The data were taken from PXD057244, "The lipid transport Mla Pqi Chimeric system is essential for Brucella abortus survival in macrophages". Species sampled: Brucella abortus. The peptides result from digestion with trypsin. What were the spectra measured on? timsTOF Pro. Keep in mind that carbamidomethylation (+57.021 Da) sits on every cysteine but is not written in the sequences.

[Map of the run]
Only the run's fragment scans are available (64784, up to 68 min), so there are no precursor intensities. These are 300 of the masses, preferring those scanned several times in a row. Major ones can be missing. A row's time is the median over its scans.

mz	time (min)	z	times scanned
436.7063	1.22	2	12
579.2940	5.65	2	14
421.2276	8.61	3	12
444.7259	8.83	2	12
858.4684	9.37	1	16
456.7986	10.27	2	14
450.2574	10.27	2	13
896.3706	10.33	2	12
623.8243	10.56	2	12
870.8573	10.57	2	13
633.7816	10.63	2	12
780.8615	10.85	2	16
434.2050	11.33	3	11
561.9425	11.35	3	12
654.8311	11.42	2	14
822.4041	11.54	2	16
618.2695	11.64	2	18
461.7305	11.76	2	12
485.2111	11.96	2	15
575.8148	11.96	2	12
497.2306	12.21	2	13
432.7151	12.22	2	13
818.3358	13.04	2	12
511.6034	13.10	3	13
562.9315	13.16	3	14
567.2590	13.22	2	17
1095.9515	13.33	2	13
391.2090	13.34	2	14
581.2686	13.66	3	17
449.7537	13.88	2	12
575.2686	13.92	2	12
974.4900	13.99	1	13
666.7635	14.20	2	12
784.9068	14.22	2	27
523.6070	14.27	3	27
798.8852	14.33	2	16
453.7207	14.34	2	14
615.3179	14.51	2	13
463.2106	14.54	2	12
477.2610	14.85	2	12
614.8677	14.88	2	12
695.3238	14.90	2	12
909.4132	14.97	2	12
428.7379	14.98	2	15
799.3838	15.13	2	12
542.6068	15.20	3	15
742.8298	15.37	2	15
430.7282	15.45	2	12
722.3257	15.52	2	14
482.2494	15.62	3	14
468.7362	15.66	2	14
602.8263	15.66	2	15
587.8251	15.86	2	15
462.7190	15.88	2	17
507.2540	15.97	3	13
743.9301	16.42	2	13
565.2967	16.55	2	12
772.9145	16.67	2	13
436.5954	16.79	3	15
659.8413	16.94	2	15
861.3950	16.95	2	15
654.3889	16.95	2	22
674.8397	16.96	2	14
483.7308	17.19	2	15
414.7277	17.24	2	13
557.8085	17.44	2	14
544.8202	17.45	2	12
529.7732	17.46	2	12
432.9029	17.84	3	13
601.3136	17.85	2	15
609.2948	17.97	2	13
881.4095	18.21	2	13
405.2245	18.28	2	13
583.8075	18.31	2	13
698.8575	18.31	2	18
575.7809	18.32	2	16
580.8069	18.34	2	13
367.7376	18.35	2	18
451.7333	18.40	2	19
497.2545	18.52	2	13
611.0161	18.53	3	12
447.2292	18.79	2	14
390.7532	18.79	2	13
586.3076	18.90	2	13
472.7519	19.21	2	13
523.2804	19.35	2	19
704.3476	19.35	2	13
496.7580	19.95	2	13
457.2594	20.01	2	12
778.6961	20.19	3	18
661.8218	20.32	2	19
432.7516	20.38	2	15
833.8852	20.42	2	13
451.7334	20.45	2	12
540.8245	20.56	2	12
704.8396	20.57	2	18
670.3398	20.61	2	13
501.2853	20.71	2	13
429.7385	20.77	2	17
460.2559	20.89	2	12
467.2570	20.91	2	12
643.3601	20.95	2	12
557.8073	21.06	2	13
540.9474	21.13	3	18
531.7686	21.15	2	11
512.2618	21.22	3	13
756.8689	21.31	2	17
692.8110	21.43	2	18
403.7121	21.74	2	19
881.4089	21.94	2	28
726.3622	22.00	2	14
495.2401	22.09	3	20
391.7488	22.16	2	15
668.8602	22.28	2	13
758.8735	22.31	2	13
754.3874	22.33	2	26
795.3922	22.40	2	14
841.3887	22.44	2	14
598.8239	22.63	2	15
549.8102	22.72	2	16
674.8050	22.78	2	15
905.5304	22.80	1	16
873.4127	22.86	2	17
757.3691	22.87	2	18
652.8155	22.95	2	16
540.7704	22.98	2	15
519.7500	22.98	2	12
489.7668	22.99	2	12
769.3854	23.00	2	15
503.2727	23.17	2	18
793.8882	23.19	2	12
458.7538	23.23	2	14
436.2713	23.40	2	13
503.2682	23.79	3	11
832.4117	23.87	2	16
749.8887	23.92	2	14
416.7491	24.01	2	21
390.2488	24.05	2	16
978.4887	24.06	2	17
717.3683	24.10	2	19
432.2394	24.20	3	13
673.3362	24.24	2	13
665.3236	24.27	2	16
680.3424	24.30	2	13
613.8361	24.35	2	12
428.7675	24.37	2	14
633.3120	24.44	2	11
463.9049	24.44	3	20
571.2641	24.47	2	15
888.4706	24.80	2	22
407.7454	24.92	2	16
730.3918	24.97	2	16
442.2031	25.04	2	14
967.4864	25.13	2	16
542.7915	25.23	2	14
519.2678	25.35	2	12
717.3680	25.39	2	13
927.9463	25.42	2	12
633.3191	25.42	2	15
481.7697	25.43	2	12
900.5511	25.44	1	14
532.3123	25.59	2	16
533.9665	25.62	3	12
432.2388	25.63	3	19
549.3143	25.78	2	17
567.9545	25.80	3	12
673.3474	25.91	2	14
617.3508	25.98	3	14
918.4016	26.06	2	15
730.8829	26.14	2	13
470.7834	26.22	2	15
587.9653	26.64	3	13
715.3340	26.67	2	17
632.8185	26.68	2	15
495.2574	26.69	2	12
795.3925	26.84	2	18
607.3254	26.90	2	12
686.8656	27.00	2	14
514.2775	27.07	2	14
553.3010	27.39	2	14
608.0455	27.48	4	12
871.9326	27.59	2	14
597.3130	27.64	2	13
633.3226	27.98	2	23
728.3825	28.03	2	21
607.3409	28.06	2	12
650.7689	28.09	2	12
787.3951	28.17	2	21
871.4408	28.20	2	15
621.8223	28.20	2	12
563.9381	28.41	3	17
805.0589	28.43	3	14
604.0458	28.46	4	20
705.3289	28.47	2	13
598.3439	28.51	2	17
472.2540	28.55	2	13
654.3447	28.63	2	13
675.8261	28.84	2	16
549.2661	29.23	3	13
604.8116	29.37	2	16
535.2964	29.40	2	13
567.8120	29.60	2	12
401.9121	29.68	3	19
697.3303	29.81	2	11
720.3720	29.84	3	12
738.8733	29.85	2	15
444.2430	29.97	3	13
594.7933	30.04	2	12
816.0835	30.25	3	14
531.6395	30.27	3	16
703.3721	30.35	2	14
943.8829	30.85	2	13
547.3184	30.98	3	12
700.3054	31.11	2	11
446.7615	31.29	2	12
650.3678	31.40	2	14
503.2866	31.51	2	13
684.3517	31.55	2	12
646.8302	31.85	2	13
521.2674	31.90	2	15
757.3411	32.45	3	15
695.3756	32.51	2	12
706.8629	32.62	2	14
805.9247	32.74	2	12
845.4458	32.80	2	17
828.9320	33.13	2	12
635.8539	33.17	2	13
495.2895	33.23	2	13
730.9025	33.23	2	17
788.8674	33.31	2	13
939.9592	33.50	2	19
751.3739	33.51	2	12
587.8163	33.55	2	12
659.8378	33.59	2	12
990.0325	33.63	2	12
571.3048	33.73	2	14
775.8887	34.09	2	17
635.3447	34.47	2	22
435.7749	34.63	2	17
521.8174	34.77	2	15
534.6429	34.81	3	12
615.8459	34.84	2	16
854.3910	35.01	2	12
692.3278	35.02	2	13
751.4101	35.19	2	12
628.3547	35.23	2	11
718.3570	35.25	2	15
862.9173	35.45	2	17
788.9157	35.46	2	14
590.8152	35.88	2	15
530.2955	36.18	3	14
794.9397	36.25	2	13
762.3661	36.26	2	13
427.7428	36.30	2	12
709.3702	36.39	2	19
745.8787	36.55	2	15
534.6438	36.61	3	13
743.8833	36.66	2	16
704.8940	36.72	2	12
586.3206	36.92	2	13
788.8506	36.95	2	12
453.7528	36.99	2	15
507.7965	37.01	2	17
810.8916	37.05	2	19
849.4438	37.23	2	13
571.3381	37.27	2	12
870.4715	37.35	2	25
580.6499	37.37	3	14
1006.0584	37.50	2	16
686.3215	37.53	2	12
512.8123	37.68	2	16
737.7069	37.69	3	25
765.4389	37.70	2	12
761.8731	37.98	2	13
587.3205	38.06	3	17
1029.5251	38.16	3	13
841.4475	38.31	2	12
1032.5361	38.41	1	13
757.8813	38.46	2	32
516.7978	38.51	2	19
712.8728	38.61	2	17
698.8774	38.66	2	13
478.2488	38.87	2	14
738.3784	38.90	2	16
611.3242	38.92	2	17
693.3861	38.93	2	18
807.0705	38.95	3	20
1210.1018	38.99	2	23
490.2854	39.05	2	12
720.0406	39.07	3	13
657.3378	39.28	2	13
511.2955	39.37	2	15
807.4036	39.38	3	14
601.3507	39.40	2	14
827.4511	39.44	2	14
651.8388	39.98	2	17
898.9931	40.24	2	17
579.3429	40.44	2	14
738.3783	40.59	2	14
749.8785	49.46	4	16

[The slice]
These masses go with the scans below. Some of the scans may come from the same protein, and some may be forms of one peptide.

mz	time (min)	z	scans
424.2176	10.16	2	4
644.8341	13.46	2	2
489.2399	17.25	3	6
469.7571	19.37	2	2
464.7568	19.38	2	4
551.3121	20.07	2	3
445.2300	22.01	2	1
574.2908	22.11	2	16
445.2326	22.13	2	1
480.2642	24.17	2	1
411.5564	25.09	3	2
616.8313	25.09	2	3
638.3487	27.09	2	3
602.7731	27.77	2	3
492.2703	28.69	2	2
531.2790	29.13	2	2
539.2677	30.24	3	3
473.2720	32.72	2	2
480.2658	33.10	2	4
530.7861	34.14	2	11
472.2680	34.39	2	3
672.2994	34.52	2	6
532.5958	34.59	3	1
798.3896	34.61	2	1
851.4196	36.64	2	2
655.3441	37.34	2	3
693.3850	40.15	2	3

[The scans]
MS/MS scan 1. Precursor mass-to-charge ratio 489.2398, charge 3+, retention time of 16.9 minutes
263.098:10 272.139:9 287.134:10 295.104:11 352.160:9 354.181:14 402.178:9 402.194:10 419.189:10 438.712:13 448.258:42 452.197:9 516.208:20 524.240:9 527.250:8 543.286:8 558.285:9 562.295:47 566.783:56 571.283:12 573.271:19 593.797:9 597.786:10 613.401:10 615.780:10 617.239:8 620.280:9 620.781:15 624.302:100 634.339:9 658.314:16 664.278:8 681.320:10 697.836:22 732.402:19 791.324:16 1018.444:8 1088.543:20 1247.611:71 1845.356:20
Suggested sequence: AFDERDGINTATR
Certainty: very high
Protein: 2,3,4,5-tetrahydropyridine-2,6-dicarboxylate N-succinyltransferase (dapD, Q576T5)
Annotated peaks: 448.258 = y4, 562.295 = y5 +N, 732.402 = y7 +GI, 566.783 = y10++ +ERD, 1247.611 = y11 +D, 624.302 = y11++, 697.836 = y12++ +F, 791.324 = b7, 1018.444 = b9 +IN, 558.285 = y10-NH3++, 615.780 = y11-NH3++, 287.134 = int NTA, 516.208 = int DERD

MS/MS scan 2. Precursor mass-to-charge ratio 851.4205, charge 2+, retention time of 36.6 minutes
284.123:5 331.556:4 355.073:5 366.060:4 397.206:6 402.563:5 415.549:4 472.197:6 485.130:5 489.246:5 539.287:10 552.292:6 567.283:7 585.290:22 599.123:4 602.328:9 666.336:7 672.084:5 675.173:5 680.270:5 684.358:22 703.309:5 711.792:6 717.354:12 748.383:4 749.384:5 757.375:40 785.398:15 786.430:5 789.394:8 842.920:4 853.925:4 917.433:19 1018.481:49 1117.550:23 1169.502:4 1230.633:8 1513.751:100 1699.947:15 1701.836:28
Suggested sequence: TSPADLVTEADINAER
Certainty: very high
Protein: Inositol monophosphatase family protein (BruAb1_0845, Q57DS3)
Annotated peaks: 489.246 = y4, 602.328 = y5 +I, 717.354 = y6 +D, 917.433 = y8 +EA, 1018.481 = y9 +T, 1117.550 = y10 +V, 1230.633 = y11 +L, 1513.751 = y14 +PAD, 757.375 = y14++, 585.290 = b6, 684.358 = b7 +V, 785.398 = b8 +T, 567.283 = b6-H2O, 1701.836 = precursor, 284.123 = int PAD, 397.206 = int PADL

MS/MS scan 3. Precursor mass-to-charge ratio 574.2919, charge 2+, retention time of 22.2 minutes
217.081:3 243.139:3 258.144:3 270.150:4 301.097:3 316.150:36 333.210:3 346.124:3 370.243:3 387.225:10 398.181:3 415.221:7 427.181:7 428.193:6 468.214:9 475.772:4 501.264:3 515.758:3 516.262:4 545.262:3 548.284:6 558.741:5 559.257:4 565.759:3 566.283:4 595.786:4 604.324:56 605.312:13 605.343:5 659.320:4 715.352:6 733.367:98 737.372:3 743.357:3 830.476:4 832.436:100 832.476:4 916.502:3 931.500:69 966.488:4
Suggested sequence: SEVVEGCIVR
Certainty: high
Protein: 2,3,4,5-tetrahydropyridine-2,6-dicarboxylate N-succinyltransferase (dapD, Q576T5)
Annotated peaks: 604.324 = y5, 733.367 = y6 +E, 832.436 = y7 +V, 931.500 = y8 +V, 217.081 = b2 +SE, 316.150 = b3 +V, 415.221 = b4 +V, 370.243 = y3-NH3, 715.352 = y6-H2O, 387.225 = a4

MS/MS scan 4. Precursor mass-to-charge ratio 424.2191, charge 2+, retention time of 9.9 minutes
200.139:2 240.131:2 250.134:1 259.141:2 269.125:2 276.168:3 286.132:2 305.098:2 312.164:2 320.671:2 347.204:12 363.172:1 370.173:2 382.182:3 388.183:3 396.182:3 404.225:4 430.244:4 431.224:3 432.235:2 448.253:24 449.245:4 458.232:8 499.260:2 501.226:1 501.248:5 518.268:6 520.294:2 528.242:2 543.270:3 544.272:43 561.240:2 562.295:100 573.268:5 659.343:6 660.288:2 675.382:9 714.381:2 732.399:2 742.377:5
Against scan 1, the neutral mass is about 618.27 Da lighter. Shared peaks include scan 1's y4, y5 and y7.
Suggested sequence: DGINTATR
Certainty: very high
Protein: 2,3,4,5-tetrahydropyridine-2,6-dicarboxylate N-succinyltransferase (dapD, Q576T5)
Annotated peaks: 276.168 = y2 +TR, 347.204 = y3 +A, 448.253 = y4 +T, 562.295 = y5 +N, 675.382 = y6 +I, 732.399 = y7 +G, 501.226 = b5, 259.141 = y2-NH3, 430.244 = y4-H2O, 431.224 = y4-NH3, 388.183 = int NTAT

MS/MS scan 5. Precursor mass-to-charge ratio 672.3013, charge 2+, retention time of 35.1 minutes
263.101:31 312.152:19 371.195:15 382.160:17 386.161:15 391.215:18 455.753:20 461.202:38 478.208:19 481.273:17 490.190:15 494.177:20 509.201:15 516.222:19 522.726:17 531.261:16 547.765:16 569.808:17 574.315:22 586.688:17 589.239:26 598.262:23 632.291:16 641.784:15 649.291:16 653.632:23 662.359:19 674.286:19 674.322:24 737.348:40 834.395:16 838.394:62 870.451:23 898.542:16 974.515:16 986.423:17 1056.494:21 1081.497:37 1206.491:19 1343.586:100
Suggested sequence: FDGWTANEFEK
Certainty: high
Protein: 2,3,4,5-tetrahydropyridine-2,6-dicarboxylate N-succinyltransferase (dapD, Q576T5)
Annotated peaks: 737.348 = y6, 838.394 = y7 +T, 1081.497 = y9 +GW, 263.101 = b2 +FD, 649.291 = y5-NH3, 589.239 = b5-H2O, 1343.586 = precursor

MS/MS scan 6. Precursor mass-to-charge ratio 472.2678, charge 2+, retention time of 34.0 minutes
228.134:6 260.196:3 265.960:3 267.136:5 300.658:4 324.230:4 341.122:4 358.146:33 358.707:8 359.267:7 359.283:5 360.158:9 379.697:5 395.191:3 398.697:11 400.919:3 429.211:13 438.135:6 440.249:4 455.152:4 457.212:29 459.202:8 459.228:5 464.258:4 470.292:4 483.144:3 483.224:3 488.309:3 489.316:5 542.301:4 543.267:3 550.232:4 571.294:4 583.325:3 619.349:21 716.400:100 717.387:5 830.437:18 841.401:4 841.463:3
Suggested sequence: LNPMEVIK
Certainty: very high
Protein: 2,3,4,5-tetrahydropyridine-2,6-dicarboxylate N-succinyltransferase (dapD, Q576T5)
Annotated peaks: 260.196 = y2 +IK, 359.267 = y3 +V, 488.309 = y4 +E, 619.349 = y5 +M, 716.400 = y6 +P, 358.707 = y6++, 830.437 = y7 +N, 228.134 = b2 +LN, 470.292 = y4-H2O, 358.146 = int PME, 360.158 = int MEV, 457.212 = int PMEV

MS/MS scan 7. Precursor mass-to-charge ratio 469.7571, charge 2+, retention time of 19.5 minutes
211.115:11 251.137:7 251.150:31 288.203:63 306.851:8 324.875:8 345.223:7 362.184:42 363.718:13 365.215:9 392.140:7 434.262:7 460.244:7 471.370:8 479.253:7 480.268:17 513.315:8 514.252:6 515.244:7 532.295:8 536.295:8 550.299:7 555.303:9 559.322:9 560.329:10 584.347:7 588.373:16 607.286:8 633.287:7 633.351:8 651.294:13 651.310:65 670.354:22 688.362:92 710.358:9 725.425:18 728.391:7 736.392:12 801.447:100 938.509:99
Suggested sequence: HLEVGDIR
Certainty: very high
Protein: Inositol monophosphatase family protein (BruAb1_0845, Q57DS3)
Annotated peaks: 288.203 = y2 +IR, 559.322 = y5 +VGD, 688.362 = y6 +E, 801.447 = y7 +L, 251.150 = b2 +HL, 651.310 = b6, 670.354 = y6-H2O, 362.184 = b3-H2O, 938.509 = precursor

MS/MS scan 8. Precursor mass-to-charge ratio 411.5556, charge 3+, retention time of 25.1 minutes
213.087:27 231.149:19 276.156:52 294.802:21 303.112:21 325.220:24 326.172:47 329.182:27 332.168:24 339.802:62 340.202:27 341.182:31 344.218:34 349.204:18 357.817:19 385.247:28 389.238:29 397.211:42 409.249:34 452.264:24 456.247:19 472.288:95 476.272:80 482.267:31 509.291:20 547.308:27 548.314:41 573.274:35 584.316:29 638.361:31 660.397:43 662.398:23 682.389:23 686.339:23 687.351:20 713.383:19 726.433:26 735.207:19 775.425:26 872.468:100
Suggested sequence: MTKPDLASLEK
Certainty: very high
Protein: 2,3,4,5-tetrahydropyridine-2,6-dicarboxylate N-succinyltransferase (dapD, Q576T5)
Annotated peaks: 276.156 = y2 +EK, 389.238 = y3 +L, 476.272 = y4 +S, 547.308 = y5 +A, 660.397 = y6 +L, 775.425 = y7 +D, 872.468 = y8 +P, 573.274 = b5, 326.172 = int PDL, 341.182 = int KPD, 385.247 = int LASL, 397.211 = int PDLA

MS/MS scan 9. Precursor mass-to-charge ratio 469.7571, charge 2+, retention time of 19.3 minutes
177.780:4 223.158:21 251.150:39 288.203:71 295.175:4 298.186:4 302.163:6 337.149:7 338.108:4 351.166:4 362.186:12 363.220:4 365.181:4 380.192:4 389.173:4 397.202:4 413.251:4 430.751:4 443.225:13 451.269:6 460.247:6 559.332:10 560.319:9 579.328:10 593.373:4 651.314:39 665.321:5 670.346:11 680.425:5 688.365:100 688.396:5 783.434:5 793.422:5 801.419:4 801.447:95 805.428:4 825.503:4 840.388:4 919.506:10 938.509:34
The same precursor as scan 7 and at about the same time. The peaks in common include that scan's b2, b6, y2, y6 and y7.
Suggested sequence: HLEVGDIR
Certainty: very high
Protein: Inositol monophosphatase family protein (BruAb1_0845, Q57DS3)
Annotated peaks: 288.203 = y2 +IR, 460.247 = y4 +GD, 688.365 = y6 +EV, 801.447 = y7 +L, 251.150 = b2 +HL, 380.192 = b3 +E, 651.314 = b6 +VGD, 443.225 = y4-NH3, 670.346 = y6-H2O, 783.434 = y7-H2O, 362.186 = b3-H2O, 223.158 = a2, 938.509 = precursor

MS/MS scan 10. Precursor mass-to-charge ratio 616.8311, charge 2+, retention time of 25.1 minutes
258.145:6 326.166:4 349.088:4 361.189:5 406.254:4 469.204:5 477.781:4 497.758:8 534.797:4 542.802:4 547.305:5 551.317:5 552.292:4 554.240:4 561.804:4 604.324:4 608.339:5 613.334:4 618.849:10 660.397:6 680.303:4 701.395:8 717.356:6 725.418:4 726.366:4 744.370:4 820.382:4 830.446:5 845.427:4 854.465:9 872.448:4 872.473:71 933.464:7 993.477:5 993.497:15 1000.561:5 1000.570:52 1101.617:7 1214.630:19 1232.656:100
Same neutral mass as scan 8, at another charge and at about the same time. Recurring here: that scan's y5, y6 and y8.
Suggested sequence: MTKPDLASLEK
Certainty: very high
Protein: 2,3,4,5-tetrahydropyridine-2,6-dicarboxylate N-succinyltransferase (dapD, Q576T5)
Annotated peaks: 547.305 = y5, 660.397 = y6 +L, 872.473 = y8 +PD, 1000.570 = y9 +K, 1101.617 = y10 +T, 551.317 = y10++, 361.189 = b3 +MTK, 258.145 = y2-H2O, 854.465 = y8-H2O, 542.802 = y10-NH3++, 1232.656 = precursor

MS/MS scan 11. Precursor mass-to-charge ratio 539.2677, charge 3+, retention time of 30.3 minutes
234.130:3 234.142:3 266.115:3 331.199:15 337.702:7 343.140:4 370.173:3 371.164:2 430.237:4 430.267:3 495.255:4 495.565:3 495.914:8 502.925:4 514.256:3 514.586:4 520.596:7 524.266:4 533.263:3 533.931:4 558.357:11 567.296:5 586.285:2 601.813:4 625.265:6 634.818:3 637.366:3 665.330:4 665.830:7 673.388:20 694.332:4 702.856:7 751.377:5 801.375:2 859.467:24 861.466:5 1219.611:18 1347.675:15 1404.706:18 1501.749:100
Suggested sequence: GGPGQSSWWDKVPSK
Certainty: very high
Protein: 2,3,4,5-tetrahydropyridine-2,6-dicarboxylate N-succinyltransferase (dapD, Q576T5)
Annotated peaks: 234.142 = y2 +SK, 331.199 = y3 +P, 430.267 = y4 +V, 558.357 = y5 +K, 673.388 = y6 +D, 859.467 = y7 +W, 430.237 = y7++, 1219.611 = y10 +SSW, 1347.675 = y11 +Q, 1404.706 = y12 +G, 702.856 = y12++, 1501.749 = y13 +P, 751.377 = y13++, 665.330 = y11-H2O++, 665.830 = y11-NH3++, 694.332 = y12-NH3++, 533.263 = precursor-H2O+++, 370.173 = int PGQS

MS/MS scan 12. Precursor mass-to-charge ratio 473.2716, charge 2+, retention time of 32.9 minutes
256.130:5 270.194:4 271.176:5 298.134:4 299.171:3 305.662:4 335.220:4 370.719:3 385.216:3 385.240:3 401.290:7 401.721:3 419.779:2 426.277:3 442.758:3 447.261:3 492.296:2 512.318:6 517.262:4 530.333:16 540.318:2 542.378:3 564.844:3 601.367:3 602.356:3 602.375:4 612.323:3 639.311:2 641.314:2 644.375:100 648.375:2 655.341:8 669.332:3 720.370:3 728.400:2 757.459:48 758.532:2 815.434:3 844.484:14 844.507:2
Suggested sequence: TSINELLR
Certainty: very high
Protein: 2,3,4,5-tetrahydropyridine-2,6-dicarboxylate N-succinyltransferase (dapD, Q576T5)
Annotated peaks: 401.290 = y3 +LLR, 530.333 = y4 +E, 644.375 = y5 +N, 757.459 = y6 +I, 844.484 = y7 +S, 270.194 = y2-H2O, 271.176 = y2-NH3, 512.318 = y4-H2O, 370.719 = y6-NH3++, 641.314 = b6-NH3

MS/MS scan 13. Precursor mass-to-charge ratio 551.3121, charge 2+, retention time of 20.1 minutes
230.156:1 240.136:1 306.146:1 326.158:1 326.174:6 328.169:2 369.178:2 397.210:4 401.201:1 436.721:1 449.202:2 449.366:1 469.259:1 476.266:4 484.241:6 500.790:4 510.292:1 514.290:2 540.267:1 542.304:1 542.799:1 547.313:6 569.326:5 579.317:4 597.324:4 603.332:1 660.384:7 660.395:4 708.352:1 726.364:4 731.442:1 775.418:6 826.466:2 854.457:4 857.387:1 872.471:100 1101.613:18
Against scan 8, the neutral mass is about 131.04 Da lighter. Shared peaks include that scan's y4, y5, y6, y7 and y8.
Suggested sequence: TKPDLASLEK
Certainty: very high
Protein: 2,3,4,5-tetrahydropyridine-2,6-dicarboxylate N-succinyltransferase (dapD, Q576T5)
Annotated peaks: 476.266 = y4, 547.313 = y5 +A, 660.395 = y6 +L, 775.418 = y7 +D, 872.471 = y8 +P, 500.790 = y9++ +K, 826.466 = b8, 854.457 = y8-H2O, 469.259 = b9-H2O++, 542.304 = precursor-H2O++, 542.799 = precursor-NH3++, 1101.613 = precursor, 397.210 = int PDLA, 401.201 = int ASLE, 484.241 = int PDLAS, 597.324 = int PDLASL

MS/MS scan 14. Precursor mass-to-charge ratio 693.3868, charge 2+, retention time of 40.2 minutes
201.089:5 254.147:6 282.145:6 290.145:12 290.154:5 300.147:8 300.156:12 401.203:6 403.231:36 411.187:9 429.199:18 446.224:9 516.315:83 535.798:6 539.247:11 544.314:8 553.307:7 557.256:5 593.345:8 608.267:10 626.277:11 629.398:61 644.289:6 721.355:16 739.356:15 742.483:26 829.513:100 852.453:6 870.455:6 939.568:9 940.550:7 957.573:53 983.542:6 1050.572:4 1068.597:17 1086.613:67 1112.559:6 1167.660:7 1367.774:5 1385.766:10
Suggested sequence: EAVEQSLILLDR
Certainty: very high
Protein: 2,3,4,5-tetrahydropyridine-2,6-dicarboxylate N-succinyltransferase (dapD, Q576T5)
Annotated peaks: 290.145 = y2 +DR, 403.231 = y3 +L, 516.315 = y4 +L, 629.398 = y5 +I, 742.483 = y6 +L, 829.513 = y7 +S, 957.573 = y8 +Q, 1086.613 = y9 +E, 593.345 = y10++ +V, 201.089 = b2 +EA, 300.156 = b3 +V, 429.199 = b4 +E, 557.256 = b5 +Q, 644.289 = b6 +S, 870.455 = b8 +LI, 983.542 = b9 +L, 939.568 = y8-H2O, 940.550 = y8-NH3, 1068.597 = y9-H2O, 282.145 = b3-H2O, 411.187 = b4-H2O, 539.247 = b5-H2O, 626.277 = b6-H2O, 739.356 = b7-H2O, 852.453 = b8-H2O, 401.203 = a4, 1385.766 = precursor

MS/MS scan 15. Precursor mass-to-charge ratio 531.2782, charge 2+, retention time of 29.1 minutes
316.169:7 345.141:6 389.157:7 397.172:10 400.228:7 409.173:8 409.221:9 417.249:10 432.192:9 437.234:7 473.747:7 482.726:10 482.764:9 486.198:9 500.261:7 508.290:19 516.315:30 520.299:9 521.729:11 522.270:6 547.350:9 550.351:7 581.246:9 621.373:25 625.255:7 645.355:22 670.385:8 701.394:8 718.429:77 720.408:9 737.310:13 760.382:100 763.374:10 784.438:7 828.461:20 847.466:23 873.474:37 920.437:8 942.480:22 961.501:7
Suggested sequence: TSIN[+0.9840]ELLRD
Certainty: very high
Protein: 2,3,4,5-tetrahydropyridine-2,6-dicarboxylate N-succinyltransferase (dapD, Q576T5)
Annotated peaks: 516.315 = y4, 645.355 = y5 +E, 760.382 = y6 +N[+0.9840], 873.474 = y7 +I, 437.234 = y7++, 942.480 = y8-H2O, 522.270 = precursor-H2O++

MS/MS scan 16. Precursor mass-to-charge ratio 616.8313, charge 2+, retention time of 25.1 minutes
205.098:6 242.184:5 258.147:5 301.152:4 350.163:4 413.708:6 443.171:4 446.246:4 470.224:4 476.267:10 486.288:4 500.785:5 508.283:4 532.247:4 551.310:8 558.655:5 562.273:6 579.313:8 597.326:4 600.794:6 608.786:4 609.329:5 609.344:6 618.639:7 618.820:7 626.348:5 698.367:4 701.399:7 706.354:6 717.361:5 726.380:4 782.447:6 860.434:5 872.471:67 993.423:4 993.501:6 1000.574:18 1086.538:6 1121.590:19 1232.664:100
Same precursor as scan 10 and at about the same time. Shared peaks include scan 10's y8, y9 and y10++.
Suggested sequence: MTKPDLASLEK
Certainty: very high
Protein: 2,3,4,5-tetrahydropyridine-2,6-dicarboxylate N-succinyltransferase (dapD, Q576T5)
Annotated peaks: 476.267 = y4, 872.471 = y8, 1000.574 = y9 +K, 500.785 = y9++, 551.310 = y10++ +T, 1086.538 = b10, 258.147 = y2-H2O, 413.708 = b8-H2O++, 205.098 = a2, 597.326 = int PDLASL

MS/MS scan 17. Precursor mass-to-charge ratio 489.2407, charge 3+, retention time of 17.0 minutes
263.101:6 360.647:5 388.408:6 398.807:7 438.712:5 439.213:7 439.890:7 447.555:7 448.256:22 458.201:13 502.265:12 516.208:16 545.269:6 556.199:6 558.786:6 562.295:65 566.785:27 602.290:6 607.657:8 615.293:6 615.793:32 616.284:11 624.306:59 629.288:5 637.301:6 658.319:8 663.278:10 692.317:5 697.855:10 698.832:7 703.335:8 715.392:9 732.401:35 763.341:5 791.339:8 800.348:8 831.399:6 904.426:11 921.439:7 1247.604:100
The same precursor as scan 1 and at about the same time. Recurring here: scan 1's b7, y4, y5, y7, y10++, y11 and y11++.
Suggested sequence: AFDERDGINTATR
Certainty: very high
Protein: 2,3,4,5-tetrahydropyridine-2,6-dicarboxylate N-succinyltransferase (dapD, Q576T5)
Annotated peaks: 448.256 = y4, 562.295 = y5 +N, 732.401 = y7 +GI, 502.265 = y9++ +RD, 566.785 = y10++ +E, 1247.604 = y11 +D, 624.306 = y11++, 791.339 = b7, 904.426 = b8 +I, 545.269 = y5-NH3, 615.293 = y11-H2O++, 615.793 = y11-NH3++, 637.301 = b12-H2O++, 763.341 = a7, 458.201 = int ERDG, 516.208 = int DERD

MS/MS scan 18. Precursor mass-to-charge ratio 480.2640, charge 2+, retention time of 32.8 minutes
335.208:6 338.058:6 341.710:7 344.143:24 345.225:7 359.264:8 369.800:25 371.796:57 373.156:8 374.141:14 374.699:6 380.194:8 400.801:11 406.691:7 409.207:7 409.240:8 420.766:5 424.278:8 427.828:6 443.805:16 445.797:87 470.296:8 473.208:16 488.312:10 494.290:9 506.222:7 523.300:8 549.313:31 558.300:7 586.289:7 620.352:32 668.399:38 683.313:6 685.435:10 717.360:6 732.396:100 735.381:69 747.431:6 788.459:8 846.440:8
Relative to scan 6, the neutral mass is about 15.99 Da heavier. Shared peaks include scan 6's y3 and y4. Shifted by that mass: scan 6's y6 to 732.396, y7 to 846.440.
Suggested sequence: LNPM[+15.9949]EVIK
Certainty: very high
Protein: 2,3,4,5-tetrahydropyridine-2,6-dicarboxylate N-succinyltransferase (dapD, Q576T5)
Annotated peaks: 359.264 = y3 +VIK, 488.312 = y4 +E, 732.396 = y6 +PM[+15.9949], 846.440 = y7 +N, 470.296 = y4-H2O, 668.399 = y6-CH4SO, 683.313 = b6-NH3

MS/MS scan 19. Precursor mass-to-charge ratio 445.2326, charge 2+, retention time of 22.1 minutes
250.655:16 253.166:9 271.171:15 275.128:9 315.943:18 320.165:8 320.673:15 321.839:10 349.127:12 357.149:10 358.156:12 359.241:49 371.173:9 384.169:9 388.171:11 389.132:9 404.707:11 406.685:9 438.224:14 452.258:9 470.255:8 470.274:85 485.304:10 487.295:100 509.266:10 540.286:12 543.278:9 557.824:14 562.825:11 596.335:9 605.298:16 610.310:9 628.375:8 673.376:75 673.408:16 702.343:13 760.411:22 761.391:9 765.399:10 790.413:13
Suggested sequence: ESWQAIR
Certainty: very high
Protein: Inositol monophosphatase family protein (BruAb1_0845, Q57DS3)
Annotated peaks: 359.241 = y3 +AIR, 487.295 = y4 +Q, 673.376 = y5 +W, 760.411 = y6 +S, 470.274 = y4-NH3

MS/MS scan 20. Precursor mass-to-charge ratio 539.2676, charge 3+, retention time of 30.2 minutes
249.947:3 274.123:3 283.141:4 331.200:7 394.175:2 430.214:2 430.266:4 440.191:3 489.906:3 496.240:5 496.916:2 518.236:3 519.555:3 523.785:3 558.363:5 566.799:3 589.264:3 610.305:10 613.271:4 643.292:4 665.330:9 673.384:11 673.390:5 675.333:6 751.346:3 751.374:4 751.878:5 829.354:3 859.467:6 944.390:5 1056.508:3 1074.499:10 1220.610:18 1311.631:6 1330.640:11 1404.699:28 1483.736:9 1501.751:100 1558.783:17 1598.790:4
The same precursor as scan 11 and at about the same time. Shared peaks include that scan's y3, y4, y5, y6, y7, y12, y13 and y13++.
Suggested sequence: GGPGQSSWWDKVPSK
Certainty: very high
Protein: 2,3,4,5-tetrahydropyridine-2,6-dicarboxylate N-succinyltransferase (dapD, Q576T5)
Annotated peaks: 331.200 = y3 +PSK, 430.266 = y4 +V, 558.363 = y5 +K, 673.390 = y6 +D, 859.467 = y7 +W, 566.799 = y9++ +SW, 610.305 = y10++ +S, 1404.699 = y12 +GQ, 1501.751 = y13 +P, 751.374 = y13++, 1558.783 = y14 +G, 643.292 = b12++, 1330.640 = y11-NH3, 665.330 = y11-H2O++, 1483.736 = y13-H2O, 283.141 = int PGQ, 751.878 = y13++ M+1

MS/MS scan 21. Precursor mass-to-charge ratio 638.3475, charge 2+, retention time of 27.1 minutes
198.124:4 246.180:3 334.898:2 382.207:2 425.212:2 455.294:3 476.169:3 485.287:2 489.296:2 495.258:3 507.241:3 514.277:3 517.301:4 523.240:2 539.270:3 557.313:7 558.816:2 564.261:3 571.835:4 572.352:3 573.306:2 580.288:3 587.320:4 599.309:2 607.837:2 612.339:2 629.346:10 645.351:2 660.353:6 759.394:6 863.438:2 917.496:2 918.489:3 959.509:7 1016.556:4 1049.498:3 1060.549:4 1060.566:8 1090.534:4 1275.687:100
Suggested sequence: SKTSINELLRD
Certainty: very high
Protein: 2,3,4,5-tetrahydropyridine-2,6-dicarboxylate N-succinyltransferase (dapD, Q576T5)
Annotated peaks: 645.351 = y5, 759.394 = y6 +N, 959.509 = y8 +SI, 1060.566 = y9 +T, 517.301 = b5, 571.835 = b10++, 198.124 = b2-H2O, 629.346 = precursor-H2O++, 1275.687 = precursor

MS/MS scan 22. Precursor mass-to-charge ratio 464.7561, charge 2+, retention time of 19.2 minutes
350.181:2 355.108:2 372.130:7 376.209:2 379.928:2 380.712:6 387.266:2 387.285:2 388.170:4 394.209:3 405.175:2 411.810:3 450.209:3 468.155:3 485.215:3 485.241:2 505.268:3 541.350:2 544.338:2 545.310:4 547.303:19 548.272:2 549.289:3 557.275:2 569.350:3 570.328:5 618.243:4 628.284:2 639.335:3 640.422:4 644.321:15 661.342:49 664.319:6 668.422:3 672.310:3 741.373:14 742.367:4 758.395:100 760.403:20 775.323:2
Suggested sequence: AVPNCIVR
Certainty: very high
Protein: 2,3,4,5-tetrahydropyridine-2,6-dicarboxylate N-succinyltransferase (dapD, Q576T5)
Annotated peaks: 387.266 = y3 +IVR, 547.303 = y4 +C, 661.342 = y5 +N, 758.395 = y6 +P, 644.321 = y5-NH3, 741.373 = y6-NH3, 485.215 = int PNCI

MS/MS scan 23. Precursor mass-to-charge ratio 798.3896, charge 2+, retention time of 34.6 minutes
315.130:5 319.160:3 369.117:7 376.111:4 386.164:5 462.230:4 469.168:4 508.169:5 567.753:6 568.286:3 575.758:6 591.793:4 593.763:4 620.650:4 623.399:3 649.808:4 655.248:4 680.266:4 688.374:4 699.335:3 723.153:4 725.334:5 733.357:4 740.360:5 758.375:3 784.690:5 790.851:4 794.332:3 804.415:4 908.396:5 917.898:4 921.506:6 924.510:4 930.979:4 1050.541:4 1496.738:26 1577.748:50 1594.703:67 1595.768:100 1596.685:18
Suggested sequence: QADGNWHVNQWLK
Certainty: high
Protein: 2,3,4,5-tetrahydropyridine-2,6-dicarboxylate N-succinyltransferase (dapD, Q576T5)
Annotated peaks: 688.374 = y5, 924.510 = y7 +HV, 315.130 = b3 +QAD, 908.396 = b8, 575.758 = b10++ +NQ, 725.334 = b12++ +WL, 469.168 = b5-NH3, 655.248 = b6-NH3, 1595.768 = precursor

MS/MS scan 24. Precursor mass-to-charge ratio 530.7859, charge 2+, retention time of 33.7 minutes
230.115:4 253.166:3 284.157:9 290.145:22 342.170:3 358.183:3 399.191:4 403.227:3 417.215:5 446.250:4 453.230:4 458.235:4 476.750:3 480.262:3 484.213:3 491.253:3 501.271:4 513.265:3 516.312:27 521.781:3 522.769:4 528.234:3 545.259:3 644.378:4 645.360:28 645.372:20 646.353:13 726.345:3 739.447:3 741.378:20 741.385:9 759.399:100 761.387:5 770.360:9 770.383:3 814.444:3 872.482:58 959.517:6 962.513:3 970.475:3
Relative to scan 15, the neutral mass is about 0.98 Da lighter. Recurring here: scan 15's y4 and y5. Shifted by that mass: that scan's y6 to 759.399, y7 to 872.482.
Suggested sequence: TSINELLRD
Certainty: very high
Protein: 2,3,4,5-tetrahydropyridine-2,6-dicarboxylate N-succinyltransferase (dapD, Q576T5)
Annotated peaks: 290.145 = y2 +RD, 403.227 = y3 +L, 516.312 = y4 +L, 645.360 = y5 +E, 759.399 = y6 +N, 872.482 = y7 +I, 959.517 = y8 +S, 480.262 = y8++, 545.259 = b5, 741.385 = y6-H2O, 284.157 = b3-H2O, 399.191 = b4-NH3, 528.234 = b5-NH3, 521.781 = precursor-H2O++

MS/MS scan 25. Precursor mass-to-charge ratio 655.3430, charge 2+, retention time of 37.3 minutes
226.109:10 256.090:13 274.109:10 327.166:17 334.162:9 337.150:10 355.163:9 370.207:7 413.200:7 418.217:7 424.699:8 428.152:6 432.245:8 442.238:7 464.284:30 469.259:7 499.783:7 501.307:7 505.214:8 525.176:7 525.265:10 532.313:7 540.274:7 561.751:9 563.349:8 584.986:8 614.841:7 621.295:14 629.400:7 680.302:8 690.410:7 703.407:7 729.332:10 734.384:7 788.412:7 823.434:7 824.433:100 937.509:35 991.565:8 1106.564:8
Suggested sequence: EGSVLGM[+15.9949]GVFIGK
Certainty: high
Protein: 2,3,4,5-tetrahydropyridine-2,6-dicarboxylate N-succinyltransferase (dapD, Q576T5)
Annotated peaks: 464.284 = y4, 563.349 = y5 +V, 824.433 = y8 +GM[+15.9949]G, 937.509 = y9 +L, 469.259 = y9++, 1106.564 = b11, 703.407 = y7-CH4SO, 256.090 = b3-H2O, 355.163 = b4-H2O, 525.265 = b6-H2O, 729.332 = b8-H2O

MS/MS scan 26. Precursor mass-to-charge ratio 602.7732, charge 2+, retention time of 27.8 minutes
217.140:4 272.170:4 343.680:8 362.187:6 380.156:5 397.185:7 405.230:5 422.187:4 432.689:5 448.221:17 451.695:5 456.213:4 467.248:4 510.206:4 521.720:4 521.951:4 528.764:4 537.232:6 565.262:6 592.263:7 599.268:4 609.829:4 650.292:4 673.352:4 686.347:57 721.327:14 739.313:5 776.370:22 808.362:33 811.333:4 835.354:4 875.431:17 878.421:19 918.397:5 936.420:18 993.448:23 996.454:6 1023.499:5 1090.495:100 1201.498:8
Against scan 20, the neutral mass is about 411.25 Da lighter. Moved by the same mass: that scan's y7 to 448.221 (y3 here), y12 to 993.448 (y8 here), y13 to 1090.495 (y9 here).
Suggested sequence: GGPGQSSWWDK
Certainty: very high
Protein: 2,3,4,5-tetrahydropyridine-2,6-dicarboxylate N-succinyltransferase (dapD, Q576T5)
Annotated peaks: 448.221 = y3 +WDK, 721.327 = y5 +SW, 808.362 = y6 +S, 936.420 = y7 +Q, 993.448 = y8 +G, 1090.495 = y9 +P, 397.185 = b5, 918.397 = y7-H2O, 537.232 = y9-NH3++, 565.262 = y10-H2O++, 380.156 = b5-NH3, 739.313 = b8-H2O

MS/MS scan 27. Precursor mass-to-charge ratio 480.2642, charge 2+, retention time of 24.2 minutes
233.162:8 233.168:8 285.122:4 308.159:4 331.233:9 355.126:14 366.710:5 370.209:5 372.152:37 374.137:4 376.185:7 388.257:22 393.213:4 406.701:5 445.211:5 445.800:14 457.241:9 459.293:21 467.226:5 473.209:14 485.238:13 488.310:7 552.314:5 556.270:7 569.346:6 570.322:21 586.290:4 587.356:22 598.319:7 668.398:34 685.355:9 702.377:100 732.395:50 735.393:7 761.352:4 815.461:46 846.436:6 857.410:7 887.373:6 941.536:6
The same precursor as scan 18, but 9 min earlier. The peaks in common include scan 18's y4, y6 and y7.
Suggested sequence: LNPM[+15.9949]EVIK
Certainty: high
Protein: 2,3,4,5-tetrahydropyridine-2,6-dicarboxylate N-succinyltransferase (dapD, Q576T5)
Annotated peaks: 488.310 = y4, 732.395 = y6 +PM[+15.9949], 846.436 = y7 +N, 668.398 = y6-CH4SO, 308.159 = b3-NH3

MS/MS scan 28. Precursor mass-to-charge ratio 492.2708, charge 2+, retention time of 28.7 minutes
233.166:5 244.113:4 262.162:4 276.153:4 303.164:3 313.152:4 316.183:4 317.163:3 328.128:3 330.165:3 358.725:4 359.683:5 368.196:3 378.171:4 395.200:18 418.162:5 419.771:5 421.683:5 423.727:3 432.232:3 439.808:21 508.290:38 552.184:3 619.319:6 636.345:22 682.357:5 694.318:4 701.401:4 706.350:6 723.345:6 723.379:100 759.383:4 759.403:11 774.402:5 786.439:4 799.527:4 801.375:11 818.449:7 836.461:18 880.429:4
Suggested sequence: FLSQIGYR
Certainty: very high
Protein: Inositol monophosphatase family protein (BruAb1_0845, Q57DS3)
Annotated peaks: 395.200 = y3 +GYR, 508.290 = y4 +I, 636.345 = y5 +Q, 723.379 = y6 +S, 836.461 = y7 +L, 378.171 = y3-NH3, 619.319 = y5-NH3, 706.350 = y6-NH3, 818.449 = y7-H2O, 233.166 = a2

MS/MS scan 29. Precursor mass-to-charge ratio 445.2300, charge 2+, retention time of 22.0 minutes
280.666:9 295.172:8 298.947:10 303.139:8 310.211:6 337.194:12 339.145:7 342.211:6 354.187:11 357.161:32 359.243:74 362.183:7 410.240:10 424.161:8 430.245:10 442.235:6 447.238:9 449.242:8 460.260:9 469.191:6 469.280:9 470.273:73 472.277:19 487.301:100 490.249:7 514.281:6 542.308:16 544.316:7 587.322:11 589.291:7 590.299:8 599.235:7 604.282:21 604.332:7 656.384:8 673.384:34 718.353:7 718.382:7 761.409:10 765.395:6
The same precursor as scan 19 and at about the same time. Shared peaks include scan 19's y3, y4 and y5.
Suggested sequence: ESWQAIR
Certainty: high
Protein: Inositol monophosphatase family protein (BruAb1_0845, Q57DS3)
Annotated peaks: 359.243 = y3 +AIR, 487.301 = y4 +Q, 673.384 = y5 +W, 337.194 = y5++, 342.211 = y3-NH3, 470.273 = y4-NH3

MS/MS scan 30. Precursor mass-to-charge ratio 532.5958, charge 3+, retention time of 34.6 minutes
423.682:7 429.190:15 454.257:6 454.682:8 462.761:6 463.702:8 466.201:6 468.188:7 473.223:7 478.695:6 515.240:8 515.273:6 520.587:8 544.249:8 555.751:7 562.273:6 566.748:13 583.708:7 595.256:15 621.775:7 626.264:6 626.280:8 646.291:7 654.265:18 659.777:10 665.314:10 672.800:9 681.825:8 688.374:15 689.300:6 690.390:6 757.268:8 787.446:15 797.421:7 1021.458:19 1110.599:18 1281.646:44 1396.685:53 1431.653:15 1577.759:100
Suggested sequence: QADGNWHVNQWLK
Certainty: very high
Protein: 2,3,4,5-tetrahydropyridine-2,6-dicarboxylate N-succinyltransferase (dapD, Q576T5)
Annotated peaks: 688.374 = y5, 787.446 = y6 +V, 462.761 = y7++ +H, 1110.599 = y8 +W, 1281.646 = y10 +GN, 1396.685 = y11 +D, 468.188 = b5-H2O, 654.265 = b6-H2O, 566.748 = b10-H2O++, 659.777 = b11-H2O++, 1431.653 = b12-H2O, 429.190 = int NQW

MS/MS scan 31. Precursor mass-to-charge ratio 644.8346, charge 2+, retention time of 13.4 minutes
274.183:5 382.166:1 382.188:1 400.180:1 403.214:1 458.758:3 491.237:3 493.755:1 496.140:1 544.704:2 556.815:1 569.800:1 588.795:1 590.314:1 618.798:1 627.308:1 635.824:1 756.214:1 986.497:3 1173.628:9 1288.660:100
Suggested sequence: DGINTATRGEVR
Certainty: high
Protein: 2,3,4,5-tetrahydropyridine-2,6-dicarboxylate N-succinyltransferase (dapD, Q576T5)
Annotated peaks: 274.183 = y2 +VR, 1173.628 = y11, 400.180 = b4, 986.497 = y9-NH3, 493.755 = y9-NH3++, 382.166 = b4-H2O, 635.824 = precursor-H2O++, 1288.660 = precursor

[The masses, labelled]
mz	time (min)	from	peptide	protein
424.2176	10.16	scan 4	DGINTATR	dapD
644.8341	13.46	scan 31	DGINTATRGEVR	dapD
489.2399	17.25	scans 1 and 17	AFDERDGINTATR	dapD
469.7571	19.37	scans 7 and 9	HLEVGDIR	Inositol monophosphatase family protein (Q57DS3)
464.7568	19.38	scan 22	AVPNCIVR	dapD
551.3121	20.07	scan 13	TKPDLASLEK	dapD
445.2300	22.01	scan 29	ESWQAIR	Inositol monophosphatase family protein (Q57DS3)
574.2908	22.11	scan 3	SEVVEGCIVR	dapD
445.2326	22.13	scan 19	ESWQAIR	Inositol monophosphatase family protein (Q57DS3)
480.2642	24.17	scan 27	LNPM[+15.9949]EVIK	dapD
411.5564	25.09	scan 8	MTKPDLASLEK	dapD
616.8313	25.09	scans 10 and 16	MTKPDLASLEK	dapD
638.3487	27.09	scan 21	SKTSINELLRD	dapD
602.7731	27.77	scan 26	GGPGQSSWWDK	dapD
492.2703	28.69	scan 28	FLSQIGYR	Inositol monophosphatase family protein (Q57DS3)
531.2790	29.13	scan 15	TSIN[+0.9840]ELLRD	dapD
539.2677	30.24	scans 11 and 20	GGPGQSSWWDKVPSK	dapD
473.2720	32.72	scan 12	TSINELLR	dapD
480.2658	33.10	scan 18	LNPM[+15.9949]EVIK	dapD
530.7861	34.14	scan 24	TSINELLRD	dapD
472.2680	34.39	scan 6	LNPMEVIK	dapD
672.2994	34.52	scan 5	FDGWTANEFEK	dapD
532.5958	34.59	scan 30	QADGNWHVNQWLK	dapD
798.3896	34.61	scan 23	QADGNWHVNQWLK	dapD
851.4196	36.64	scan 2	TSPADLVTEADINAER	Inositol monophosphatase family protein (Q57DS3)
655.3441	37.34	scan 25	EGSVLGM[+15.9949]GVFIGK	dapD
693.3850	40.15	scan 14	EAVEQSLILLDR	dapD

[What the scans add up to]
- Scans 1, 3, 4, 5, 6, 8, 10, 11, 12, 13, 14, 15, 16, 17, 18, 20, 21, 22, 23, 24, 25, 26, 27, 30 and 31: 17 peptides of 2,3,4,5-tetrahydropyridine-2,6-dicarboxylate N-succinyltransferase (dapD, Q576T5). These scans cover residues 1-11, 16-44, 53-65, 74-107, 112-119, 195-217 and 274-284 of its 284 residues.
- Scans 2, 7, 9, 19, 28 and 29: 4 peptides of Inositol monophosphatase family protein (BruAb1_0845, Q57DS3). These scans cover residues 29-36, 39-54, 191-198 and 263-269 of its 275 residues.